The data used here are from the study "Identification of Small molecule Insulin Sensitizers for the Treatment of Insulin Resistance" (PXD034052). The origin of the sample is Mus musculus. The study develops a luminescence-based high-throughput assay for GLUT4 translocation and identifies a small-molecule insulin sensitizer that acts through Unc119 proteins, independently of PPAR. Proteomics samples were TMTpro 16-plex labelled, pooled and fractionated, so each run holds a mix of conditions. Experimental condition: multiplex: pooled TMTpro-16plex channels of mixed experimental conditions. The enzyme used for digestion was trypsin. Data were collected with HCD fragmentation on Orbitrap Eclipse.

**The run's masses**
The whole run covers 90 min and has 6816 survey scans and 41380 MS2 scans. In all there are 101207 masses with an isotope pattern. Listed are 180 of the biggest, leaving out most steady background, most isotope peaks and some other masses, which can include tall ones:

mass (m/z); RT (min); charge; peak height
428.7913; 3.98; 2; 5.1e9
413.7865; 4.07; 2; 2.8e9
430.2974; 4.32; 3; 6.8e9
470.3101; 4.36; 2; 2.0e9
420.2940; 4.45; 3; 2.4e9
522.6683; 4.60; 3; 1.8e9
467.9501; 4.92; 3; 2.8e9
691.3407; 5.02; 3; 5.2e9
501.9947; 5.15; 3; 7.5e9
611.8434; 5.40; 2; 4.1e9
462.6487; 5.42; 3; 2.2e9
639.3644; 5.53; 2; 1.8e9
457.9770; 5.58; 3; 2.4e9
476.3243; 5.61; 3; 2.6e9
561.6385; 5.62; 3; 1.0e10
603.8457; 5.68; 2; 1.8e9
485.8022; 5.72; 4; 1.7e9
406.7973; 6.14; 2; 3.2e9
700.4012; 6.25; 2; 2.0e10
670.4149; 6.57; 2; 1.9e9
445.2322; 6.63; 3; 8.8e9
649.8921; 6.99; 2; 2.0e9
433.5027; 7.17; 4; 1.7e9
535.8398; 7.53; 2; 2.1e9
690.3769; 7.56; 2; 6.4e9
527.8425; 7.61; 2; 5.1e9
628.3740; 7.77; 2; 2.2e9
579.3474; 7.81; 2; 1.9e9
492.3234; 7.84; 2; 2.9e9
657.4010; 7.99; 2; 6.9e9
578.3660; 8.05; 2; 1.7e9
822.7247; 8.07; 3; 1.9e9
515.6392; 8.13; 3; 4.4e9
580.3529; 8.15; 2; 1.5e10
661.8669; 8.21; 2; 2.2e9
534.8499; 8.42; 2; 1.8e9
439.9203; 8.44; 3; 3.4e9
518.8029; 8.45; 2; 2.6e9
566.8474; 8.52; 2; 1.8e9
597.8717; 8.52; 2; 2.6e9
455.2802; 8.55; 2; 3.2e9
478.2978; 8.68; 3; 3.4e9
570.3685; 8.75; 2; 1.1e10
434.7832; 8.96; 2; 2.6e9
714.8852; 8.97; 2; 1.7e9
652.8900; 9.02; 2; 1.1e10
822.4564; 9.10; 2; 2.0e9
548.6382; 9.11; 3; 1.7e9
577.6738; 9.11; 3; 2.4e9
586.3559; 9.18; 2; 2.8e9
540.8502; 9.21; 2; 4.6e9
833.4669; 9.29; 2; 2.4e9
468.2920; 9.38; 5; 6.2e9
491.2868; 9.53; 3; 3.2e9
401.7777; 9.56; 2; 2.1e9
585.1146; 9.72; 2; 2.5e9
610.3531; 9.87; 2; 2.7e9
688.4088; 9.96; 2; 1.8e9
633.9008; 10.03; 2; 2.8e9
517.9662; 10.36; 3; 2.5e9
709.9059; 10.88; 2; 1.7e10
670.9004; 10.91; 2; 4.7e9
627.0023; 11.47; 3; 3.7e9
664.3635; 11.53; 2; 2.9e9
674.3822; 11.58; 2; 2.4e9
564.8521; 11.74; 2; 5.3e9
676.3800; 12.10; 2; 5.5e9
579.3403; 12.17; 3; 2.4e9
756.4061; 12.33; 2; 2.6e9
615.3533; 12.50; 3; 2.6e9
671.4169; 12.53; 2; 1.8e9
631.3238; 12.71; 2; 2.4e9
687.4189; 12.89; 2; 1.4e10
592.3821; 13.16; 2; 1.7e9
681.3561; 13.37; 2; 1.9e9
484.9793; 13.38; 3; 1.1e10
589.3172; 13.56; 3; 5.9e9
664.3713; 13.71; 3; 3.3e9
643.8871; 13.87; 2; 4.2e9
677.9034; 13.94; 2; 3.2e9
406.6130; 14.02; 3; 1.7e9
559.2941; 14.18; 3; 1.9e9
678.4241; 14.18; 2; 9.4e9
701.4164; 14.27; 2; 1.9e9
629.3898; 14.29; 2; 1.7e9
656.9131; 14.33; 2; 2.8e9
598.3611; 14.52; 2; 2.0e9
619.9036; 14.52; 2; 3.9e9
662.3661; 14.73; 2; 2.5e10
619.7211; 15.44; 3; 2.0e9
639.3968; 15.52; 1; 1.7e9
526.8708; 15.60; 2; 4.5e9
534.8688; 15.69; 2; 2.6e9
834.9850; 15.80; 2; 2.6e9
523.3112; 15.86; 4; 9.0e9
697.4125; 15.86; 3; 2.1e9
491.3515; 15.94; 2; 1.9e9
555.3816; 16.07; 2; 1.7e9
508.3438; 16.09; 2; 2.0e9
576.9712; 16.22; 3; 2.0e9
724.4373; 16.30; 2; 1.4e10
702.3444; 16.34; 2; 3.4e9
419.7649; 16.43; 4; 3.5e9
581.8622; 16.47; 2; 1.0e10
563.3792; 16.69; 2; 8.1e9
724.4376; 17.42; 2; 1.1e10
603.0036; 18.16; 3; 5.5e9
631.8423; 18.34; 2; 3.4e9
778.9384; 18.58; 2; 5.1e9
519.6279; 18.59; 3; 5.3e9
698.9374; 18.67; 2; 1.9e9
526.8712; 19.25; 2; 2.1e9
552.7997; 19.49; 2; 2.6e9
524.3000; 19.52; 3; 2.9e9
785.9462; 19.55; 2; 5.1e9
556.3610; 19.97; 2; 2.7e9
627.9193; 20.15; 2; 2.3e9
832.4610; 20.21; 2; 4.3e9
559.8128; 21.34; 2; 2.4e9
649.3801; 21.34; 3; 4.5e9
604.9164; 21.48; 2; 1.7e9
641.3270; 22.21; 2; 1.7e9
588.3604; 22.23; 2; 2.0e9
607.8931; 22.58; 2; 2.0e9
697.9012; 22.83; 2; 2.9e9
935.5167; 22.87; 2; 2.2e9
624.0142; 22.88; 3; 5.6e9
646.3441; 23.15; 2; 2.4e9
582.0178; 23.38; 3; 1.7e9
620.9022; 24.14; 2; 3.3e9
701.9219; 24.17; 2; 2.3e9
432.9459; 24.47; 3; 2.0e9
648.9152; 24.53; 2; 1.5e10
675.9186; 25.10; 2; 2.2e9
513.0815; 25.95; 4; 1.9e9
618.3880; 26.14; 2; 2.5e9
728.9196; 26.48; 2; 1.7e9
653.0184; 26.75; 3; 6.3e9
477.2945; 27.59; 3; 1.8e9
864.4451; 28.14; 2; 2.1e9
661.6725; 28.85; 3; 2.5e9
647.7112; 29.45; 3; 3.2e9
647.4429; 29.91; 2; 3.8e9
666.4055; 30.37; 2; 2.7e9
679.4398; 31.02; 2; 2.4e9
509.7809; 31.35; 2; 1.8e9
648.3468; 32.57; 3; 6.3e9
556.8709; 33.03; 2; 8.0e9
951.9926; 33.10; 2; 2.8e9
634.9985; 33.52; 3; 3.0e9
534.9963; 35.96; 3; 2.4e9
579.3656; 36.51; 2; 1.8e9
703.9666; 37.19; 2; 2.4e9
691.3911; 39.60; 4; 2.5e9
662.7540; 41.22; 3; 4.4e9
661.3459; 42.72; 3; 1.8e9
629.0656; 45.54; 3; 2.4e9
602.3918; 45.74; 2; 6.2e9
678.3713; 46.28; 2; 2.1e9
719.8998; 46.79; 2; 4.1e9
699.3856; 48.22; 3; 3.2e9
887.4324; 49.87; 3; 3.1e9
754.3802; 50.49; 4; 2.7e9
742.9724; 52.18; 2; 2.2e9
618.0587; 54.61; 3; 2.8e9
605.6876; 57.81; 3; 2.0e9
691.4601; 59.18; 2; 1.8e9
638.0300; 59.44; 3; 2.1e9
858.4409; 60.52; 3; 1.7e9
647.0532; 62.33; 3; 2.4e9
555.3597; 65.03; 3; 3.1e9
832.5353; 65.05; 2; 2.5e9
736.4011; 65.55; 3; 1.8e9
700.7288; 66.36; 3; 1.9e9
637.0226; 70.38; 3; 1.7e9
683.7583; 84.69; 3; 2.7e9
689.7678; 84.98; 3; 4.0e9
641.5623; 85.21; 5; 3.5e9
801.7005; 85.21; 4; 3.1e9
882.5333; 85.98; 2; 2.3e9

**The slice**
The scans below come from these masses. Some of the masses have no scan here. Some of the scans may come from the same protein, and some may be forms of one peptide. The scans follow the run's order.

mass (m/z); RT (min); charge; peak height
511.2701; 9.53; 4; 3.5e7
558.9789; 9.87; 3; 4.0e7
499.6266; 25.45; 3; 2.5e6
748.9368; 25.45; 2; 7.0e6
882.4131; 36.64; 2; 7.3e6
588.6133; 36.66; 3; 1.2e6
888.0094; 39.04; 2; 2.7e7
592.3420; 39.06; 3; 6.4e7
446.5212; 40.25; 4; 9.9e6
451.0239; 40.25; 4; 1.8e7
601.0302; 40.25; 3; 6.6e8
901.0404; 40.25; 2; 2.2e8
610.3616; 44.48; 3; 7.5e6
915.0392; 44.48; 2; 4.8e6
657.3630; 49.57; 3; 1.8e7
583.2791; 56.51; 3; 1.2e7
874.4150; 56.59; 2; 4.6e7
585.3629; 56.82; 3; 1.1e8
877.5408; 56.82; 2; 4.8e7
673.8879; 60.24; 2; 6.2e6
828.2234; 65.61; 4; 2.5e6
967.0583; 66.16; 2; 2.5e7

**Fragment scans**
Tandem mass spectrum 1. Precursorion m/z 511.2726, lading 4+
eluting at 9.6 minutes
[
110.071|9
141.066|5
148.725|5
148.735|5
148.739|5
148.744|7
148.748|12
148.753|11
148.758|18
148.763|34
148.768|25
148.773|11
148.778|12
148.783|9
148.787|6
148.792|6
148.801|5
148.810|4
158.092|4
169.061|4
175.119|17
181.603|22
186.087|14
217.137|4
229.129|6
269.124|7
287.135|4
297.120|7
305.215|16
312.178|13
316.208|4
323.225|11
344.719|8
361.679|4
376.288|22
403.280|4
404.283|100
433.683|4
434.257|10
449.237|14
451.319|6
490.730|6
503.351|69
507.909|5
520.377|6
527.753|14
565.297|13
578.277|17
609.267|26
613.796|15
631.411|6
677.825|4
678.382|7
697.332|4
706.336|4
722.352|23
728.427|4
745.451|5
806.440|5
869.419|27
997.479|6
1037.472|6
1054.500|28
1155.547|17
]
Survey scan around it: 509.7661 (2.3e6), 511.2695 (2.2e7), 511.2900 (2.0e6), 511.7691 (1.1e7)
Peaks accounted for: 110.071 H immonium, 158.092 y1-NH3+, 175.119 y1+, 186.087 internal QG, 269.124 internal TGQ-H2O, 287.135 internal TGQ, 305.215 tag ion, 312.178 y2+, 361.679 y5++, 376.288 a1+, 404.283 b1+, 449.237 y3+, 490.730 y7-NH3++, 503.351 b2+, 527.753 y8++, 578.277 y9++, 609.267 y4+, 613.796 y10++, 631.411 b3+, 677.825 y12++, 697.332 y13-H2O++, 706.336 y13++, 722.352 y5+, 728.427 b5-NH3+, 745.451 b5+, 869.419 y6+, 997.479 y7+, 1037.472 y8-NH3+, 1054.500 y8+, 1155.547 y9+
Shortlist: {"(tmtpro)-VVQGGAATGQFLC(cam)HHR": "99%"}

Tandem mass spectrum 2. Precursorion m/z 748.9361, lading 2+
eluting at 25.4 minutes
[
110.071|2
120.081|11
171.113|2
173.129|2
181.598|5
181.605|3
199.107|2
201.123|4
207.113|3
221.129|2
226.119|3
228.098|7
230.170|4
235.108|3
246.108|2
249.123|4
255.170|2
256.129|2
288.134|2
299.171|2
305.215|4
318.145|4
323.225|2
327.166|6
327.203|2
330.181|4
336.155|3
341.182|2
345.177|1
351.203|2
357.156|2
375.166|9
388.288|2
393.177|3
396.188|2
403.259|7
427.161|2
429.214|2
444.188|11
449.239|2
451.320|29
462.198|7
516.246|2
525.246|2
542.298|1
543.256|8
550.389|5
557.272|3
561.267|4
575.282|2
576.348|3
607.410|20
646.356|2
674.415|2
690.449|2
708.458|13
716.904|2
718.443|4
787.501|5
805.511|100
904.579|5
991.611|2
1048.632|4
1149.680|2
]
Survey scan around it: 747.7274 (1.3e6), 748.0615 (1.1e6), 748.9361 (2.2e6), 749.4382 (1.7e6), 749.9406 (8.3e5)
Peaks accounted for: 120.081 F immonium, 171.113 internal PT-CO, 173.129 a2+, 199.107 internal PT, 201.123 b2+, 207.113 internal SF-CO, 221.129 internal FT-CO, 228.098 internal TGS-H2O, 235.108 internal SF, 246.108 internal TGS, 249.123 internal FT, 256.129 internal PTG, 305.215 tag ion, 318.145 internal SFT-H2O, 330.181 b3-H2O+, 336.155 internal SFT, 341.182 internal GSVP, 345.177 internal TGSV, 393.177 internal SFTG, 449.239 b4+, 451.320 y1+, 550.389 y2+, 575.282 b6-H2O+, 607.410 y3+, 690.449 y4-H2O+, 708.458 y4+, 787.501 y5-H2O+, 805.511 y5+, 904.579 y6+, 991.611 y7+, 1048.632 y8+, 1149.680 y9+
Shortlist: {"ISFTGSVPTGVK(tmtpro)": "99%"}

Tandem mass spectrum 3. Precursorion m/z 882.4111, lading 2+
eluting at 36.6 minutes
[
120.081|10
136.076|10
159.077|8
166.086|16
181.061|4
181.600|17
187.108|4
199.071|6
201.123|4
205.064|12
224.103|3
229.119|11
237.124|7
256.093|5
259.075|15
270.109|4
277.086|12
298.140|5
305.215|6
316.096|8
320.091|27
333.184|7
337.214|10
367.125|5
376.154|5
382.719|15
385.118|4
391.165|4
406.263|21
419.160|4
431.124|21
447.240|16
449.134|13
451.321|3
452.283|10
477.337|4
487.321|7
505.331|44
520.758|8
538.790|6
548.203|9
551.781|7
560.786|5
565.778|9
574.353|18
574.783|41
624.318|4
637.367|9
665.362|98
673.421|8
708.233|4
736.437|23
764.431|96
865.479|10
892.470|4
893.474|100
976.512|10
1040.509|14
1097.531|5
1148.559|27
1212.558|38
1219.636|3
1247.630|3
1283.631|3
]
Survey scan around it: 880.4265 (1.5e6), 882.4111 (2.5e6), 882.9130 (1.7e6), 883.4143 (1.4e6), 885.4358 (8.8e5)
Peaks accounted for: 120.081 F immonium, 159.077 internal SA, 166.086 y1+, 201.123 internal VE-CO, 205.064 internal M(ox)G, 229.119 internal VE, 237.124 y2+, 259.075 internal EM(ox)-H2O, 277.086 internal EM(ox), 305.215 tag ion, 320.091 internal M(ox)GD, 376.154 internal VEM(ox), 406.263 b1+, 419.160 internal M(ox)GDV, 449.134 internal EM(ox)GD, 477.337 a2+, 487.321 b2-H2O+, 505.331 b2+, 637.367 a3+, 665.362 b3+, 736.437 a4+, 764.431 b4+, 865.479 a5+, 893.474 b5+, 976.512 b6-CH4SO+, 1040.509 b6+, 1097.531 b7+, 1148.559 b8-CH4SO+, 1212.558 b8+, 1247.630 b9-CH4SO+
Shortlist: {"(tmtpro)-TVC(cam)VEM(ox)GDVESAF": "99%"}

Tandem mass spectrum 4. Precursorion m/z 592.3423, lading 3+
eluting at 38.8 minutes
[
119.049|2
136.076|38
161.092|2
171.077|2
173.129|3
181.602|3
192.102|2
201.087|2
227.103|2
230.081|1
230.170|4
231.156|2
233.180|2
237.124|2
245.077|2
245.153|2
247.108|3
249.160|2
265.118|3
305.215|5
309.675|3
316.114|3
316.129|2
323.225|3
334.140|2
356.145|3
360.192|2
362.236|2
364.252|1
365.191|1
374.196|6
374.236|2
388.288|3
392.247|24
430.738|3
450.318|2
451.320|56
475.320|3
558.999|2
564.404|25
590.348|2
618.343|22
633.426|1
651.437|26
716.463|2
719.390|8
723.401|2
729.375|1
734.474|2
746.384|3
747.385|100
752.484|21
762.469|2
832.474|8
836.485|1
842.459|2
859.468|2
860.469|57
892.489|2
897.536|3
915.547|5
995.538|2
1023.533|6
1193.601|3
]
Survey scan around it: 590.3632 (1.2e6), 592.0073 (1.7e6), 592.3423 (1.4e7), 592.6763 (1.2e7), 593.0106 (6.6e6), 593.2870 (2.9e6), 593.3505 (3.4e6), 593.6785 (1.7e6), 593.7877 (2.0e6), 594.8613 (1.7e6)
Peaks accounted for: 136.076 Y immonium, 227.103 internal PE, 237.124 internal YT-CO, 247.108 internal YT-H2O, 265.118 internal YT, 305.215 tag ion, 356.145 internal PEE, 364.252 a1+, 392.247 b1+, 451.320 y1+, 564.404 y2+, 590.348 a3+, 618.343 b3+, 633.426 y3-H2O+, 651.437 y3+, 719.390 a4+, 729.375 b4-H2O+, 734.474 y4-H2O+, 747.385 b4+, 752.484 y4+, 832.474 a5+, 842.459 b5-H2O+, 860.469 b5+, 897.536 y5-H2O+, 915.547 y5+, 995.538 a6+, 1023.533 b6+, 1193.601 b8-H2O+
Shortlist: {"(tmtpro)-SPEELYTSLK(tmtpro)": "99%"}

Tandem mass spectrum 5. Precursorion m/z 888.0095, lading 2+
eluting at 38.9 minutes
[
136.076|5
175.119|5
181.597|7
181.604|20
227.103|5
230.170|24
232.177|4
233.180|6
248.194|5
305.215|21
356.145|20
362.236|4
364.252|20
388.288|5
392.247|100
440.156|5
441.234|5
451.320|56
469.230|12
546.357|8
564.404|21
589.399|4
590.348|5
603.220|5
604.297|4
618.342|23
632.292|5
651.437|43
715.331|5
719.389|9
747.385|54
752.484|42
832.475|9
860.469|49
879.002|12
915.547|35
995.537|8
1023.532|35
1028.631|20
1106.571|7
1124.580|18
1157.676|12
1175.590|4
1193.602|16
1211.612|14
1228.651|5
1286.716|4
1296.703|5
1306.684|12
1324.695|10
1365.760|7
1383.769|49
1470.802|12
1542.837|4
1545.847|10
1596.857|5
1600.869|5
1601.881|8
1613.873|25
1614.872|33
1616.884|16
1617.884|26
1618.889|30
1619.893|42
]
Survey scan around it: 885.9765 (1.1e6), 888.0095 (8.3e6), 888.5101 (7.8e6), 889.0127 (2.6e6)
Same neutral mass as scan 4, in a different charge state and at about the same time. Shared peaks include scan 4's b4+, b5+, b6+, y1+, y2+, y3+, y4+ and y5+.
Peaks accounted for: 136.076 Y immonium, 227.103 internal PE, 305.215 tag ion, 356.145 internal PEE, 364.252 a1+, 392.247 b1+, 451.320 y1+, 469.230 internal PEEL, 564.404 y2+, 590.348 a3+, 618.342 b3+, 632.292 internal PEELY, 651.437 y3+, 719.389 a4+, 747.385 b4+, 752.484 y4+, 832.475 a5+, 860.469 b5+, 879.002 precursor-H2O++, 915.547 y5+, 995.537 a6+, 1023.532 b6+, 1028.631 y6+, 1106.571 b7-H2O+, 1124.580 b7+, 1157.676 y7+, 1193.602 b8-H2O+, 1211.612 b8+, 1286.716 y8+, 1296.703 a9+, 1306.684 b9-H2O+, 1324.695 b9+, 1365.760 y9-H2O+, 1383.769 y9+
Shortlist: {"(tmtpro)-SPEELYTSLK(tmtpro)": "99%"}

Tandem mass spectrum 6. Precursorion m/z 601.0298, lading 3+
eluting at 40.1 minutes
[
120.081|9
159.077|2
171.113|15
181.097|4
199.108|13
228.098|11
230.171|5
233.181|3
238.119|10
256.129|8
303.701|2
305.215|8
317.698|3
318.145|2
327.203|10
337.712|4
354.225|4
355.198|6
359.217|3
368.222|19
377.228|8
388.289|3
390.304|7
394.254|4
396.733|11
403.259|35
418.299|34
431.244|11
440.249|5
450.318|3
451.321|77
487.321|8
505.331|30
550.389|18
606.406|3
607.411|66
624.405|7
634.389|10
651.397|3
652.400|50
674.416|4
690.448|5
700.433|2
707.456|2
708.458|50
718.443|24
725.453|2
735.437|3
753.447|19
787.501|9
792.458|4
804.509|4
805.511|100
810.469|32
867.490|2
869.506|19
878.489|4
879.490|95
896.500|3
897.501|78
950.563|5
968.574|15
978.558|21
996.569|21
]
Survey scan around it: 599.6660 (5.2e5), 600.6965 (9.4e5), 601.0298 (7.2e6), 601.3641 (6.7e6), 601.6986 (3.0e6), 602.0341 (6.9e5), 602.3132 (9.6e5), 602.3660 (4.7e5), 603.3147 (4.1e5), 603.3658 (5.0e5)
Against scan 2, the neutral mass is about 304.21 Da heavier. Recurring here: scan 2's y1+, y2+, y3+, y4+ and y5+. Moved by the same mass: scan 2's b2+ to 505.331, b4+ to 753.447.
Peaks accounted for: 120.081 F immonium, 159.077 internal TG, 171.113 internal PT-CO, 181.097 internal PT-H2O, 199.108 internal PT, 238.119 internal PTG-H2O, 256.129 internal PTG, 305.215 tag ion, 355.198 internal VPTG, 390.304 a1+, 394.254 y5-H2O++, 403.259 y5++, 418.299 b1+, 451.321 y1+, 487.321 b2-H2O+, 505.331 b2+, 550.389 y2+, 607.411 y3+, 624.405 a3+, 634.389 b3-H2O+, 652.400 b3+, 690.448 y4-H2O+, 708.458 y4+, 725.453 a4+, 735.437 b4-H2O+, 753.447 b4+, 787.501 y5-H2O+, 792.458 b5-H2O+, 805.511 y5+, 810.469 b5+, 869.506 a6+, 879.490 b6-H2O+, 897.501 b6+, 968.574 a7+, 978.558 b7-H2O+, 996.569 b7+
Shortlist: {"(tmtpro)-ISFTGSVPTGVK(tmtpro)": "99%"}

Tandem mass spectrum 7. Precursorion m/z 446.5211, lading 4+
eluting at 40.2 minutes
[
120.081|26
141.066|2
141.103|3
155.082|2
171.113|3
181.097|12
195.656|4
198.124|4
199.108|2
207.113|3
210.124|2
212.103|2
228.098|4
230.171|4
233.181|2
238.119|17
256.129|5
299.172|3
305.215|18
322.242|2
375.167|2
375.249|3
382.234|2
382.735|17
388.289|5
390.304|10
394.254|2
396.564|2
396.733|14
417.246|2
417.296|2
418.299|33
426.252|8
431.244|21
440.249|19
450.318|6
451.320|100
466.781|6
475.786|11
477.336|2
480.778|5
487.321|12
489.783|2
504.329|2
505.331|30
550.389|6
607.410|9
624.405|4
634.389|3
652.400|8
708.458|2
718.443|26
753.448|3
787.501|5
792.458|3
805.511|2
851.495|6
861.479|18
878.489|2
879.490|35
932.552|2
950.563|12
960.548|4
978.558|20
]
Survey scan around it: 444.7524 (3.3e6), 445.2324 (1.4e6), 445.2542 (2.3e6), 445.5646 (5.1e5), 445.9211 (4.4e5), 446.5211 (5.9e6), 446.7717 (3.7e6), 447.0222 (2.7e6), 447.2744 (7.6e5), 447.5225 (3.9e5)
Peaks accounted for: 120.081 F immonium, 171.113 internal PT-CO, 181.097 internal PT-H2O, 199.108 internal PT, 228.098 internal TGS(-h2o), 238.119 internal PTG-H2O, 256.129 internal PTG, 305.215 tag ion, 375.167 internal FTGS(-h2o), 390.304 a1+, 394.254 y5-H2O++, 418.299 b1+, 451.320 y1+, 477.336 a2+, 487.321 b2-H2O+, 505.331 b2+, 550.389 y2+, 607.410 y3+, 624.405 a3+, 634.389 b3-H2O+, 652.400 b3+, 708.458 y4+, 753.448 b4+, 787.501 y5-H2O+, 792.458 b5-H2O+, 805.511 y5+, 851.495 a6+, 861.479 b6-H2O+, 879.490 b6+, 950.563 a7+, 960.548 b7-H2O+, 978.558 b7+
Shortlist: {"(tmtpro)-ISFTGS(-h2o)VPTGVK(tmtpro)": "45%", "(tmtpro)-ISFT(-h2o)GSVPTGVK(tmtpro)": "35%", "another sequence or form": "20%"}
Too few site-determining ions to place the modification firmly.

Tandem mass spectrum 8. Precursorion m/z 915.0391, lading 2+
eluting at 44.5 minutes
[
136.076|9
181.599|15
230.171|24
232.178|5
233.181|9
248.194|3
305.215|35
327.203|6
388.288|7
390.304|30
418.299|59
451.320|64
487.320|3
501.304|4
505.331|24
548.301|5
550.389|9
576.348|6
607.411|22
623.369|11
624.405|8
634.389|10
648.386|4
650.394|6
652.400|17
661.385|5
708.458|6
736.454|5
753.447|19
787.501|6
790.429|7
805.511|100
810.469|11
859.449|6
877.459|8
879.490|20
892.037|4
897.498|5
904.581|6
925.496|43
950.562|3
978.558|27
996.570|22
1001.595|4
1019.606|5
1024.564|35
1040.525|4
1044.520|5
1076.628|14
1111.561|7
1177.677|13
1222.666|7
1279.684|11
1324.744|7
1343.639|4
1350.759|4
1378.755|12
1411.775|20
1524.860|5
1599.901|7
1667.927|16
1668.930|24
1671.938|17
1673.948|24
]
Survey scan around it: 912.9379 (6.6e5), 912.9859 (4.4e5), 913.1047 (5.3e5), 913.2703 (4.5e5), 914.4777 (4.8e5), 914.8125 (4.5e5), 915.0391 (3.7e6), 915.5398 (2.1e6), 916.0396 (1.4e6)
Against scan 6, this peptide measures about 28.00 Da heavier. Recurring here: that scan's b3+, b4+, b5+, y1+, y2+, y3+, y4+ and y5+. Shifted by that mass: that scan's b6+ to 925.496, b7+ to 1024.564.
Peaks accounted for: 305.215 tag ion, 390.304 a1+, 418.299 b1+, 451.320 y1+, 487.320 b2-H2O+, 501.304 y7-H2O++, 505.331 b2+, 550.389 y2+, 607.411 y3+, 624.405 a3+, 634.389 b3-H2O+, 652.400 b3+, 708.458 y4+, 753.447 b4+, 787.501 y5-H2O+, 805.511 y5+, 810.469 b5+, 897.498 a6+, 904.581 y6+, 925.496 b6+, 996.570 a7+, 1001.595 y7-H2O+, 1019.606 y7+, 1024.564 b7+, 1076.628 y8+, 1177.677 y9+, 1222.666 b9+, 1279.684 b10+, 1324.744 y10+, 1350.759 a11+, 1378.755 b11+, 1411.775 y11+
Shortlist: {"(tmtpro)-ISFTGS(fo)VPTGVK(tmtpro)": "90%"}

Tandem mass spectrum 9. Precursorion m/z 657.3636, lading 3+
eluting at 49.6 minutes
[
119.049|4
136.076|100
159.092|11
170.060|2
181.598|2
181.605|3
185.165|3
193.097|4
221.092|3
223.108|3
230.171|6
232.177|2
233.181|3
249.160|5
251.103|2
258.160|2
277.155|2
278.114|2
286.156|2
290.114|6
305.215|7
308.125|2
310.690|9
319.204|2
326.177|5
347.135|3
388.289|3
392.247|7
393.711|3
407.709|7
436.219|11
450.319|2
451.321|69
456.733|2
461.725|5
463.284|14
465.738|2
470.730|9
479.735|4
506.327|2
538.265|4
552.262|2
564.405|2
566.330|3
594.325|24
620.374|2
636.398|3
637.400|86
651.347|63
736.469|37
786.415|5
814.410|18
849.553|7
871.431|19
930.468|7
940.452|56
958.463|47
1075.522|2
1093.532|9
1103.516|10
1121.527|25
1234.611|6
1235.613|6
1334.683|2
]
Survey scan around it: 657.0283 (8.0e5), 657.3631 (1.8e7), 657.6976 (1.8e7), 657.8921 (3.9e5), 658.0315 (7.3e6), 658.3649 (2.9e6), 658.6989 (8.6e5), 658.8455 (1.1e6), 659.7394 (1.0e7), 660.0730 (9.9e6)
Peaks accounted for: 136.076 Y immonium, 159.092 W immonium, 223.108 internal SY-CO, 249.160 internal YL-CO, 251.103 internal SY, 258.160 internal VW-CO, 277.155 internal YL, 286.156 internal VW, 290.114 internal GSY-H2O, 305.215 tag ion, 308.125 internal GSY, 310.690 y2-NH3++, 319.204 y2++, 451.321 y1+, 620.374 y2-NH3+, 637.400 y2+, 736.469 y3+, 786.415 a4+, 814.410 b4+, 849.553 y4+, 871.431 b5+, 930.468 a6+, 940.452 b6-H2O+, 958.463 b6+, 1093.532 a7+, 1103.516 b7-H2O+, 1121.527 b7+, 1234.611 b8+, 1235.613 b8+ M+1
Shortlist: {"(tmtpro)-C(cam)SYVGSYLVWK(tmtpro)": "65%", "(tmtpro)-C(cam)SYVGSLYVWK(tmtpro)": "5%", "another sequence or form": "30%"}
Two adjacent residues could be the other way round.

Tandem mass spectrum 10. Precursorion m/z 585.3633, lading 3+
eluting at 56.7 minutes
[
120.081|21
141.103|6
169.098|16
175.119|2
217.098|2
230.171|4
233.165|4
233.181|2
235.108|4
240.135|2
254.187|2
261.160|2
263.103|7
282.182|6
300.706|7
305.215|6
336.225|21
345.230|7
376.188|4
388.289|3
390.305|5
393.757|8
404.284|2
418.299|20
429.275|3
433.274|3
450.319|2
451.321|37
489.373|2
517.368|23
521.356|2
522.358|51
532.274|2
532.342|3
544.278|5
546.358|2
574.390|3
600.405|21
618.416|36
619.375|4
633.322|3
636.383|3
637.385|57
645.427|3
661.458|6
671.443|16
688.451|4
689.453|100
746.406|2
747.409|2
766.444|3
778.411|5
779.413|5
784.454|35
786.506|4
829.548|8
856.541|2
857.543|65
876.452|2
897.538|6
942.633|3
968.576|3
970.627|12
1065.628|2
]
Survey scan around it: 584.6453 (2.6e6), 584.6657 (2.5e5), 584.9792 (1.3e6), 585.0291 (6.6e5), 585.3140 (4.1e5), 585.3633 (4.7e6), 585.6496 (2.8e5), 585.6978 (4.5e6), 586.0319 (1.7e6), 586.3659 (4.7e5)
Peaks accounted for: 120.081 F immonium, 141.103 internal AP-CO, 169.098 internal AP, 233.165 internal LF-CO, 235.108 internal FD-CO, 240.135 internal APA, 261.160 internal LF, 263.103 internal FD, 282.182 internal PAL, 305.215 tag ion, 376.188 internal LFD, 390.305 a1+, 418.299 b1+, 451.321 y1+, 489.373 a2+, 517.368 b2+, 522.358 y2+, 544.278 internal PALFD, 600.405 b3-H2O+, 618.416 b3+, 619.375 y3-H2O+, 637.385 y3+, 661.458 a4+, 671.443 b4-H2O+, 689.453 b4+, 766.444 y4-H2O+, 784.454 y4+, 786.506 b5+, 829.548 a6+, 857.543 b6+, 897.538 y5+, 942.633 a7+, 968.576 y6+, 970.627 b7+, 1065.628 y7+
Shortlist: {"(tmtpro)-LVTAPALFDAK(tmtpro)": "99%"}

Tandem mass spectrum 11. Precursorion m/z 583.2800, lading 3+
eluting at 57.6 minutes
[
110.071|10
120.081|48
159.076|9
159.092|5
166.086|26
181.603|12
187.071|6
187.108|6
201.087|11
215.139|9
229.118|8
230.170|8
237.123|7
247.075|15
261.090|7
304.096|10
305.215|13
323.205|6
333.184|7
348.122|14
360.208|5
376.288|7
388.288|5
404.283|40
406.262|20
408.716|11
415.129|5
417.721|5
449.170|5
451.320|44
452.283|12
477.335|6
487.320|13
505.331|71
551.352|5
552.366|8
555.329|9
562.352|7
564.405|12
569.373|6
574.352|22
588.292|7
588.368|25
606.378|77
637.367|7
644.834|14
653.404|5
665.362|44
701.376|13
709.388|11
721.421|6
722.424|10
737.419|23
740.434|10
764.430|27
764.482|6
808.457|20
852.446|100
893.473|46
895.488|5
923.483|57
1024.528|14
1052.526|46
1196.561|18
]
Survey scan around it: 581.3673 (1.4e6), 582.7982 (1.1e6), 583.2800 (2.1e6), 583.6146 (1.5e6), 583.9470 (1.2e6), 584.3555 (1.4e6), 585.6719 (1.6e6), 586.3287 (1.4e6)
Against scan 3, this peptide measures about 15.99 Da lighter. Shared peaks include scan 3's b1+, b2+, b3+, b4+, b5+, y1+ and y2+. Moved by the same mass: that scan's b8+ to 1196.561.
Peaks accounted for: 120.081 F immonium, 166.086 y1+, 237.123 y2+, 304.096 internal MGD, 305.215 tag ion, 406.262 b1+, 477.335 a2+, 487.320 b2-H2O+, 505.331 b2+, 637.367 a3+, 665.362 b3+, 764.430 b4+, 893.473 b5+, 1196.561 b8+
Shortlist: {"(tmtpro)-TVC(cam)VEMGDVESAF": "99%"}

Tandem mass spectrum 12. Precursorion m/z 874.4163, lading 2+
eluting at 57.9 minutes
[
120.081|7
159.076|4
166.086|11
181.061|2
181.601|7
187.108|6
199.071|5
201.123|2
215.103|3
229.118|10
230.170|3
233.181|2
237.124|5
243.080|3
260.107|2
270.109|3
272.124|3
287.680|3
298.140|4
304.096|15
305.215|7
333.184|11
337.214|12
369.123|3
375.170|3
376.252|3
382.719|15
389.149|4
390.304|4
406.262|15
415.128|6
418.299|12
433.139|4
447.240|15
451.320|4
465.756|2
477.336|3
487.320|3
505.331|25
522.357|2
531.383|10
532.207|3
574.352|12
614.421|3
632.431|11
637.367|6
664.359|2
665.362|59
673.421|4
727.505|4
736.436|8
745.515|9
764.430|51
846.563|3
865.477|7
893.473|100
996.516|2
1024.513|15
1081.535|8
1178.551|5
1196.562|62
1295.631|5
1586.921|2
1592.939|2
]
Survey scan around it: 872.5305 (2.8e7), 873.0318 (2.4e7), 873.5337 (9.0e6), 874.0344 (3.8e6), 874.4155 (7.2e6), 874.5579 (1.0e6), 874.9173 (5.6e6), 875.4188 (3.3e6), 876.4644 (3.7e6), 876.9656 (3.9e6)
Same neutral mass as scan 11, in a different charge state and at about the same time. Recurring here: that scan's b1+, b2+, b3+, b4+, b5+, b8+, y1+ and y2+.
Peaks accounted for: 120.081 F immonium, 159.076 internal SA, 166.086 y1+, 187.108 internal DV-CO, 201.123 internal VE-CO, 215.103 internal DV, 229.118 internal VE, 237.124 y2+, 260.107 internal VC(cam), 272.124 internal GDV, 304.096 internal MGD, 305.215 tag ion, 389.149 internal C(cam)VE, 406.262 b1+, 433.139 internal EMGD, 477.336 a2+, 487.320 b2-H2O+, 505.331 b2+, 637.367 a3+, 665.362 b3+, 736.436 a4+, 764.430 b4+, 865.477 a5+, 893.473 b5+, 996.516 a6+, 1024.513 b6+, 1081.535 b7+, 1178.551 b8-H2O+, 1196.562 b8+, 1295.631 b9+
Shortlist: {"(tmtpro)-TVC(cam)VEMGDVESAF": "99%"}

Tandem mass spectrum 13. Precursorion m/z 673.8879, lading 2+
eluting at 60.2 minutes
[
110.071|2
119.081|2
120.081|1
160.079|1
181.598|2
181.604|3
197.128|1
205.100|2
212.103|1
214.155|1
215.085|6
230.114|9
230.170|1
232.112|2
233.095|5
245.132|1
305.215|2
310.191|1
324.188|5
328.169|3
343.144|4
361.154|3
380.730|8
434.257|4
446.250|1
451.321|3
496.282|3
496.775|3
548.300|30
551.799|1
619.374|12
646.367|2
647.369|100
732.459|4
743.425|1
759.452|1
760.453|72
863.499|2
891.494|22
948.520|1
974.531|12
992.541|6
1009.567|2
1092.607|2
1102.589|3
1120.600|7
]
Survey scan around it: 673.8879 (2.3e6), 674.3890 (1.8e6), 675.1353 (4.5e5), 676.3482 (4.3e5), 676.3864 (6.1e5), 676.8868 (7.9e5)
Peaks accounted for: -
Shortlist: no peptide assigned

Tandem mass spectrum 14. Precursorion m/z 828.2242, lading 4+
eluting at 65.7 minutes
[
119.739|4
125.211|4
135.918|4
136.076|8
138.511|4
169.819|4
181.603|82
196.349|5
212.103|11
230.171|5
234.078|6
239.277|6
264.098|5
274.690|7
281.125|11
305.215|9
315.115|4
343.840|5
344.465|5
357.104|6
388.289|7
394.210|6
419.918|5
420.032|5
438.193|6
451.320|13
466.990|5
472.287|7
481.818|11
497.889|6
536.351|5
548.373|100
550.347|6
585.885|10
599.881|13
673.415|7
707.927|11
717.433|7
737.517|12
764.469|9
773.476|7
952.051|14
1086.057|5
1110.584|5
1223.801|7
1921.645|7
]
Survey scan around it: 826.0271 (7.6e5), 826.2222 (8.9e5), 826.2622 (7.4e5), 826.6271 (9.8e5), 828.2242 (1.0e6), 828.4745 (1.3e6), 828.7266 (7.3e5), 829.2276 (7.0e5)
Peaks accounted for: 136.076 Y immonium, 212.103 internal PN, 274.690 y2++, 305.215 tag ion, 451.320 y1+, 481.818 b3++, 548.373 y2+, 550.347 b4++, 599.881 b5++, 673.415 b6++, 707.927 b7-H2O++, 737.517 b1+, 764.469 b8-H2O++, 773.476 b8++, 952.051 b11++
Shortlist: {"(tmtpro)-K(tmtpro)PQHVFSILEDYGLDPNSIPK(tmtpro)": "90%"}

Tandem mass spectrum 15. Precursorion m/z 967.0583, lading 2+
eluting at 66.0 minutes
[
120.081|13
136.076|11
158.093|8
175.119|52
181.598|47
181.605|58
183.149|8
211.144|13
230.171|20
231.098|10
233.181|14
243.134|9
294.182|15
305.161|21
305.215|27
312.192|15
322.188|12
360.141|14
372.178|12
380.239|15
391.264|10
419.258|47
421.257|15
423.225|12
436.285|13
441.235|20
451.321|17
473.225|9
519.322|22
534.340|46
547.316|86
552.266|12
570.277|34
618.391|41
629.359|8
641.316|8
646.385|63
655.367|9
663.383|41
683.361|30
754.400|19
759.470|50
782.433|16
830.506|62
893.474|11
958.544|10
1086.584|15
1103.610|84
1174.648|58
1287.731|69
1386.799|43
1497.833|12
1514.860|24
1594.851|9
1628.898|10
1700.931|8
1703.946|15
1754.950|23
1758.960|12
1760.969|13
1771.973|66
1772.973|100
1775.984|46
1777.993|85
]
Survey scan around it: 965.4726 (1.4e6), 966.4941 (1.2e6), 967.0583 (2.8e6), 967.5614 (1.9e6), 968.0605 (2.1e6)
Peaks accounted for: 120.081 F immonium, 158.093 y1-NH3+, 175.119 y1+, 183.149 internal PL-CO, 211.144 internal PL, 231.098 internal TE, 243.134 internal EL, 294.182 internal PLT-H2O, 305.161 y2-NH3+, 305.215 tag ion, 312.192 internal PLT, 322.188 y2+, 360.141 internal TEE, 372.178 internal EEL, 391.264 a1+, 419.258 b1+, 421.257 y3+, 441.235 internal PLTE, 473.225 internal LTEE, 519.322 a2+, 534.340 y4+, 547.316 b2+, 570.277 internal PLTEE, 618.391 a3+, 629.359 b3-NH3+, 646.385 b3+, 663.383 y5+, 683.361 internal PLTEEL, 759.470 b4+, 830.506 b5+, 893.474 y7+, 958.544 precursor-NH3++, 1086.584 y9-NH3+, 1103.610 y9+, 1174.648 y10+, 1287.731 y11+, 1386.799 y12+, 1497.833 y13-NH3+, 1514.860 y13+
Shortlist: {"(tmtpro)-NQVIAPLTEELVFR": "99%"}

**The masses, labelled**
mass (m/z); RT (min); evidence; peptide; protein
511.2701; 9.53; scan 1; (tmtpro)-VVQGGAATGQFLC(cam)HHR; Aldh9a1
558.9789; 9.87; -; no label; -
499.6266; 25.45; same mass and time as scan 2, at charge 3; ISFTGSVPTGVK(tmtpro); Aldh9a1
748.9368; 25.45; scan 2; ISFTGSVPTGVK(tmtpro); Aldh9a1
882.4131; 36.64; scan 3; (tmtpro)-TVC(cam)VEM(ox)GDVESAF; Aldh9a1
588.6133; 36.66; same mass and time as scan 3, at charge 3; (tmtpro)-TVC(cam)VEM(ox)GDVESAF; Aldh9a1
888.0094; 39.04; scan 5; (tmtpro)-SPEELYTSLK(tmtpro); Trmt11
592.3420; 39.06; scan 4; (tmtpro)-SPEELYTSLK(tmtpro); Trmt11
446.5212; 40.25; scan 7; (tmtpro)-ISFTGS(-h2o)VPTGVK(tmtpro) (only a guess); Aldh9a1, if the peptide is right
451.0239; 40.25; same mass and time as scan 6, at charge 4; (tmtpro)-ISFTGSVPTGVK(tmtpro); Aldh9a1
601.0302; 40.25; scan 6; (tmtpro)-ISFTGSVPTGVK(tmtpro); Aldh9a1
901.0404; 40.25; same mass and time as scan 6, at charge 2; (tmtpro)-ISFTGSVPTGVK(tmtpro); Aldh9a1
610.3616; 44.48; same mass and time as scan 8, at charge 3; (tmtpro)-ISFTGS(fo)VPTGVK(tmtpro); Aldh9a1
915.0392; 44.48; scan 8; (tmtpro)-ISFTGS(fo)VPTGVK(tmtpro); Aldh9a1
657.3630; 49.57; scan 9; (tmtpro)-C(cam)SYVGSYLVWK(tmtpro) (uncertain); -
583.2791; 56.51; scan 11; (tmtpro)-TVC(cam)VEMGDVESAF; Aldh9a1
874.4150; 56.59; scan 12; (tmtpro)-TVC(cam)VEMGDVESAF; Aldh9a1
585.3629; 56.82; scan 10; (tmtpro)-LVTAPALFDAK(tmtpro); Anxa3
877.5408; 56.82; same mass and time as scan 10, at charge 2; (tmtpro)-LVTAPALFDAK(tmtpro); Anxa3
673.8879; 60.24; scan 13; no label; -
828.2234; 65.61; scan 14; (tmtpro)-K(tmtpro)PQHVFSILEDYGLDPNSIPK(tmtpro); Trmt11
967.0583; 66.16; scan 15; (tmtpro)-NQVIAPLTEELVFR; Rce1

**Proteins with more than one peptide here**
- Scans 1, 2, 3, 6, 8, 11 and 12: 3 peptides of 4-trimethylaminobutyraldehyde dehydrogenase (Aldh9a1, Q9JLJ2). These scans cover residues 208-223, 228-239 and 482-494 of its 494 residues. Scan 7 may belong here too.
- Scans 4, 5 and 14: 2 peptides of tRNA (guanine(10)-N(2))-methyltransferase TRMT11 (Trmt11, Q9CWH5). These scans cover residues 82-91 and 144-164 of its 460 residues.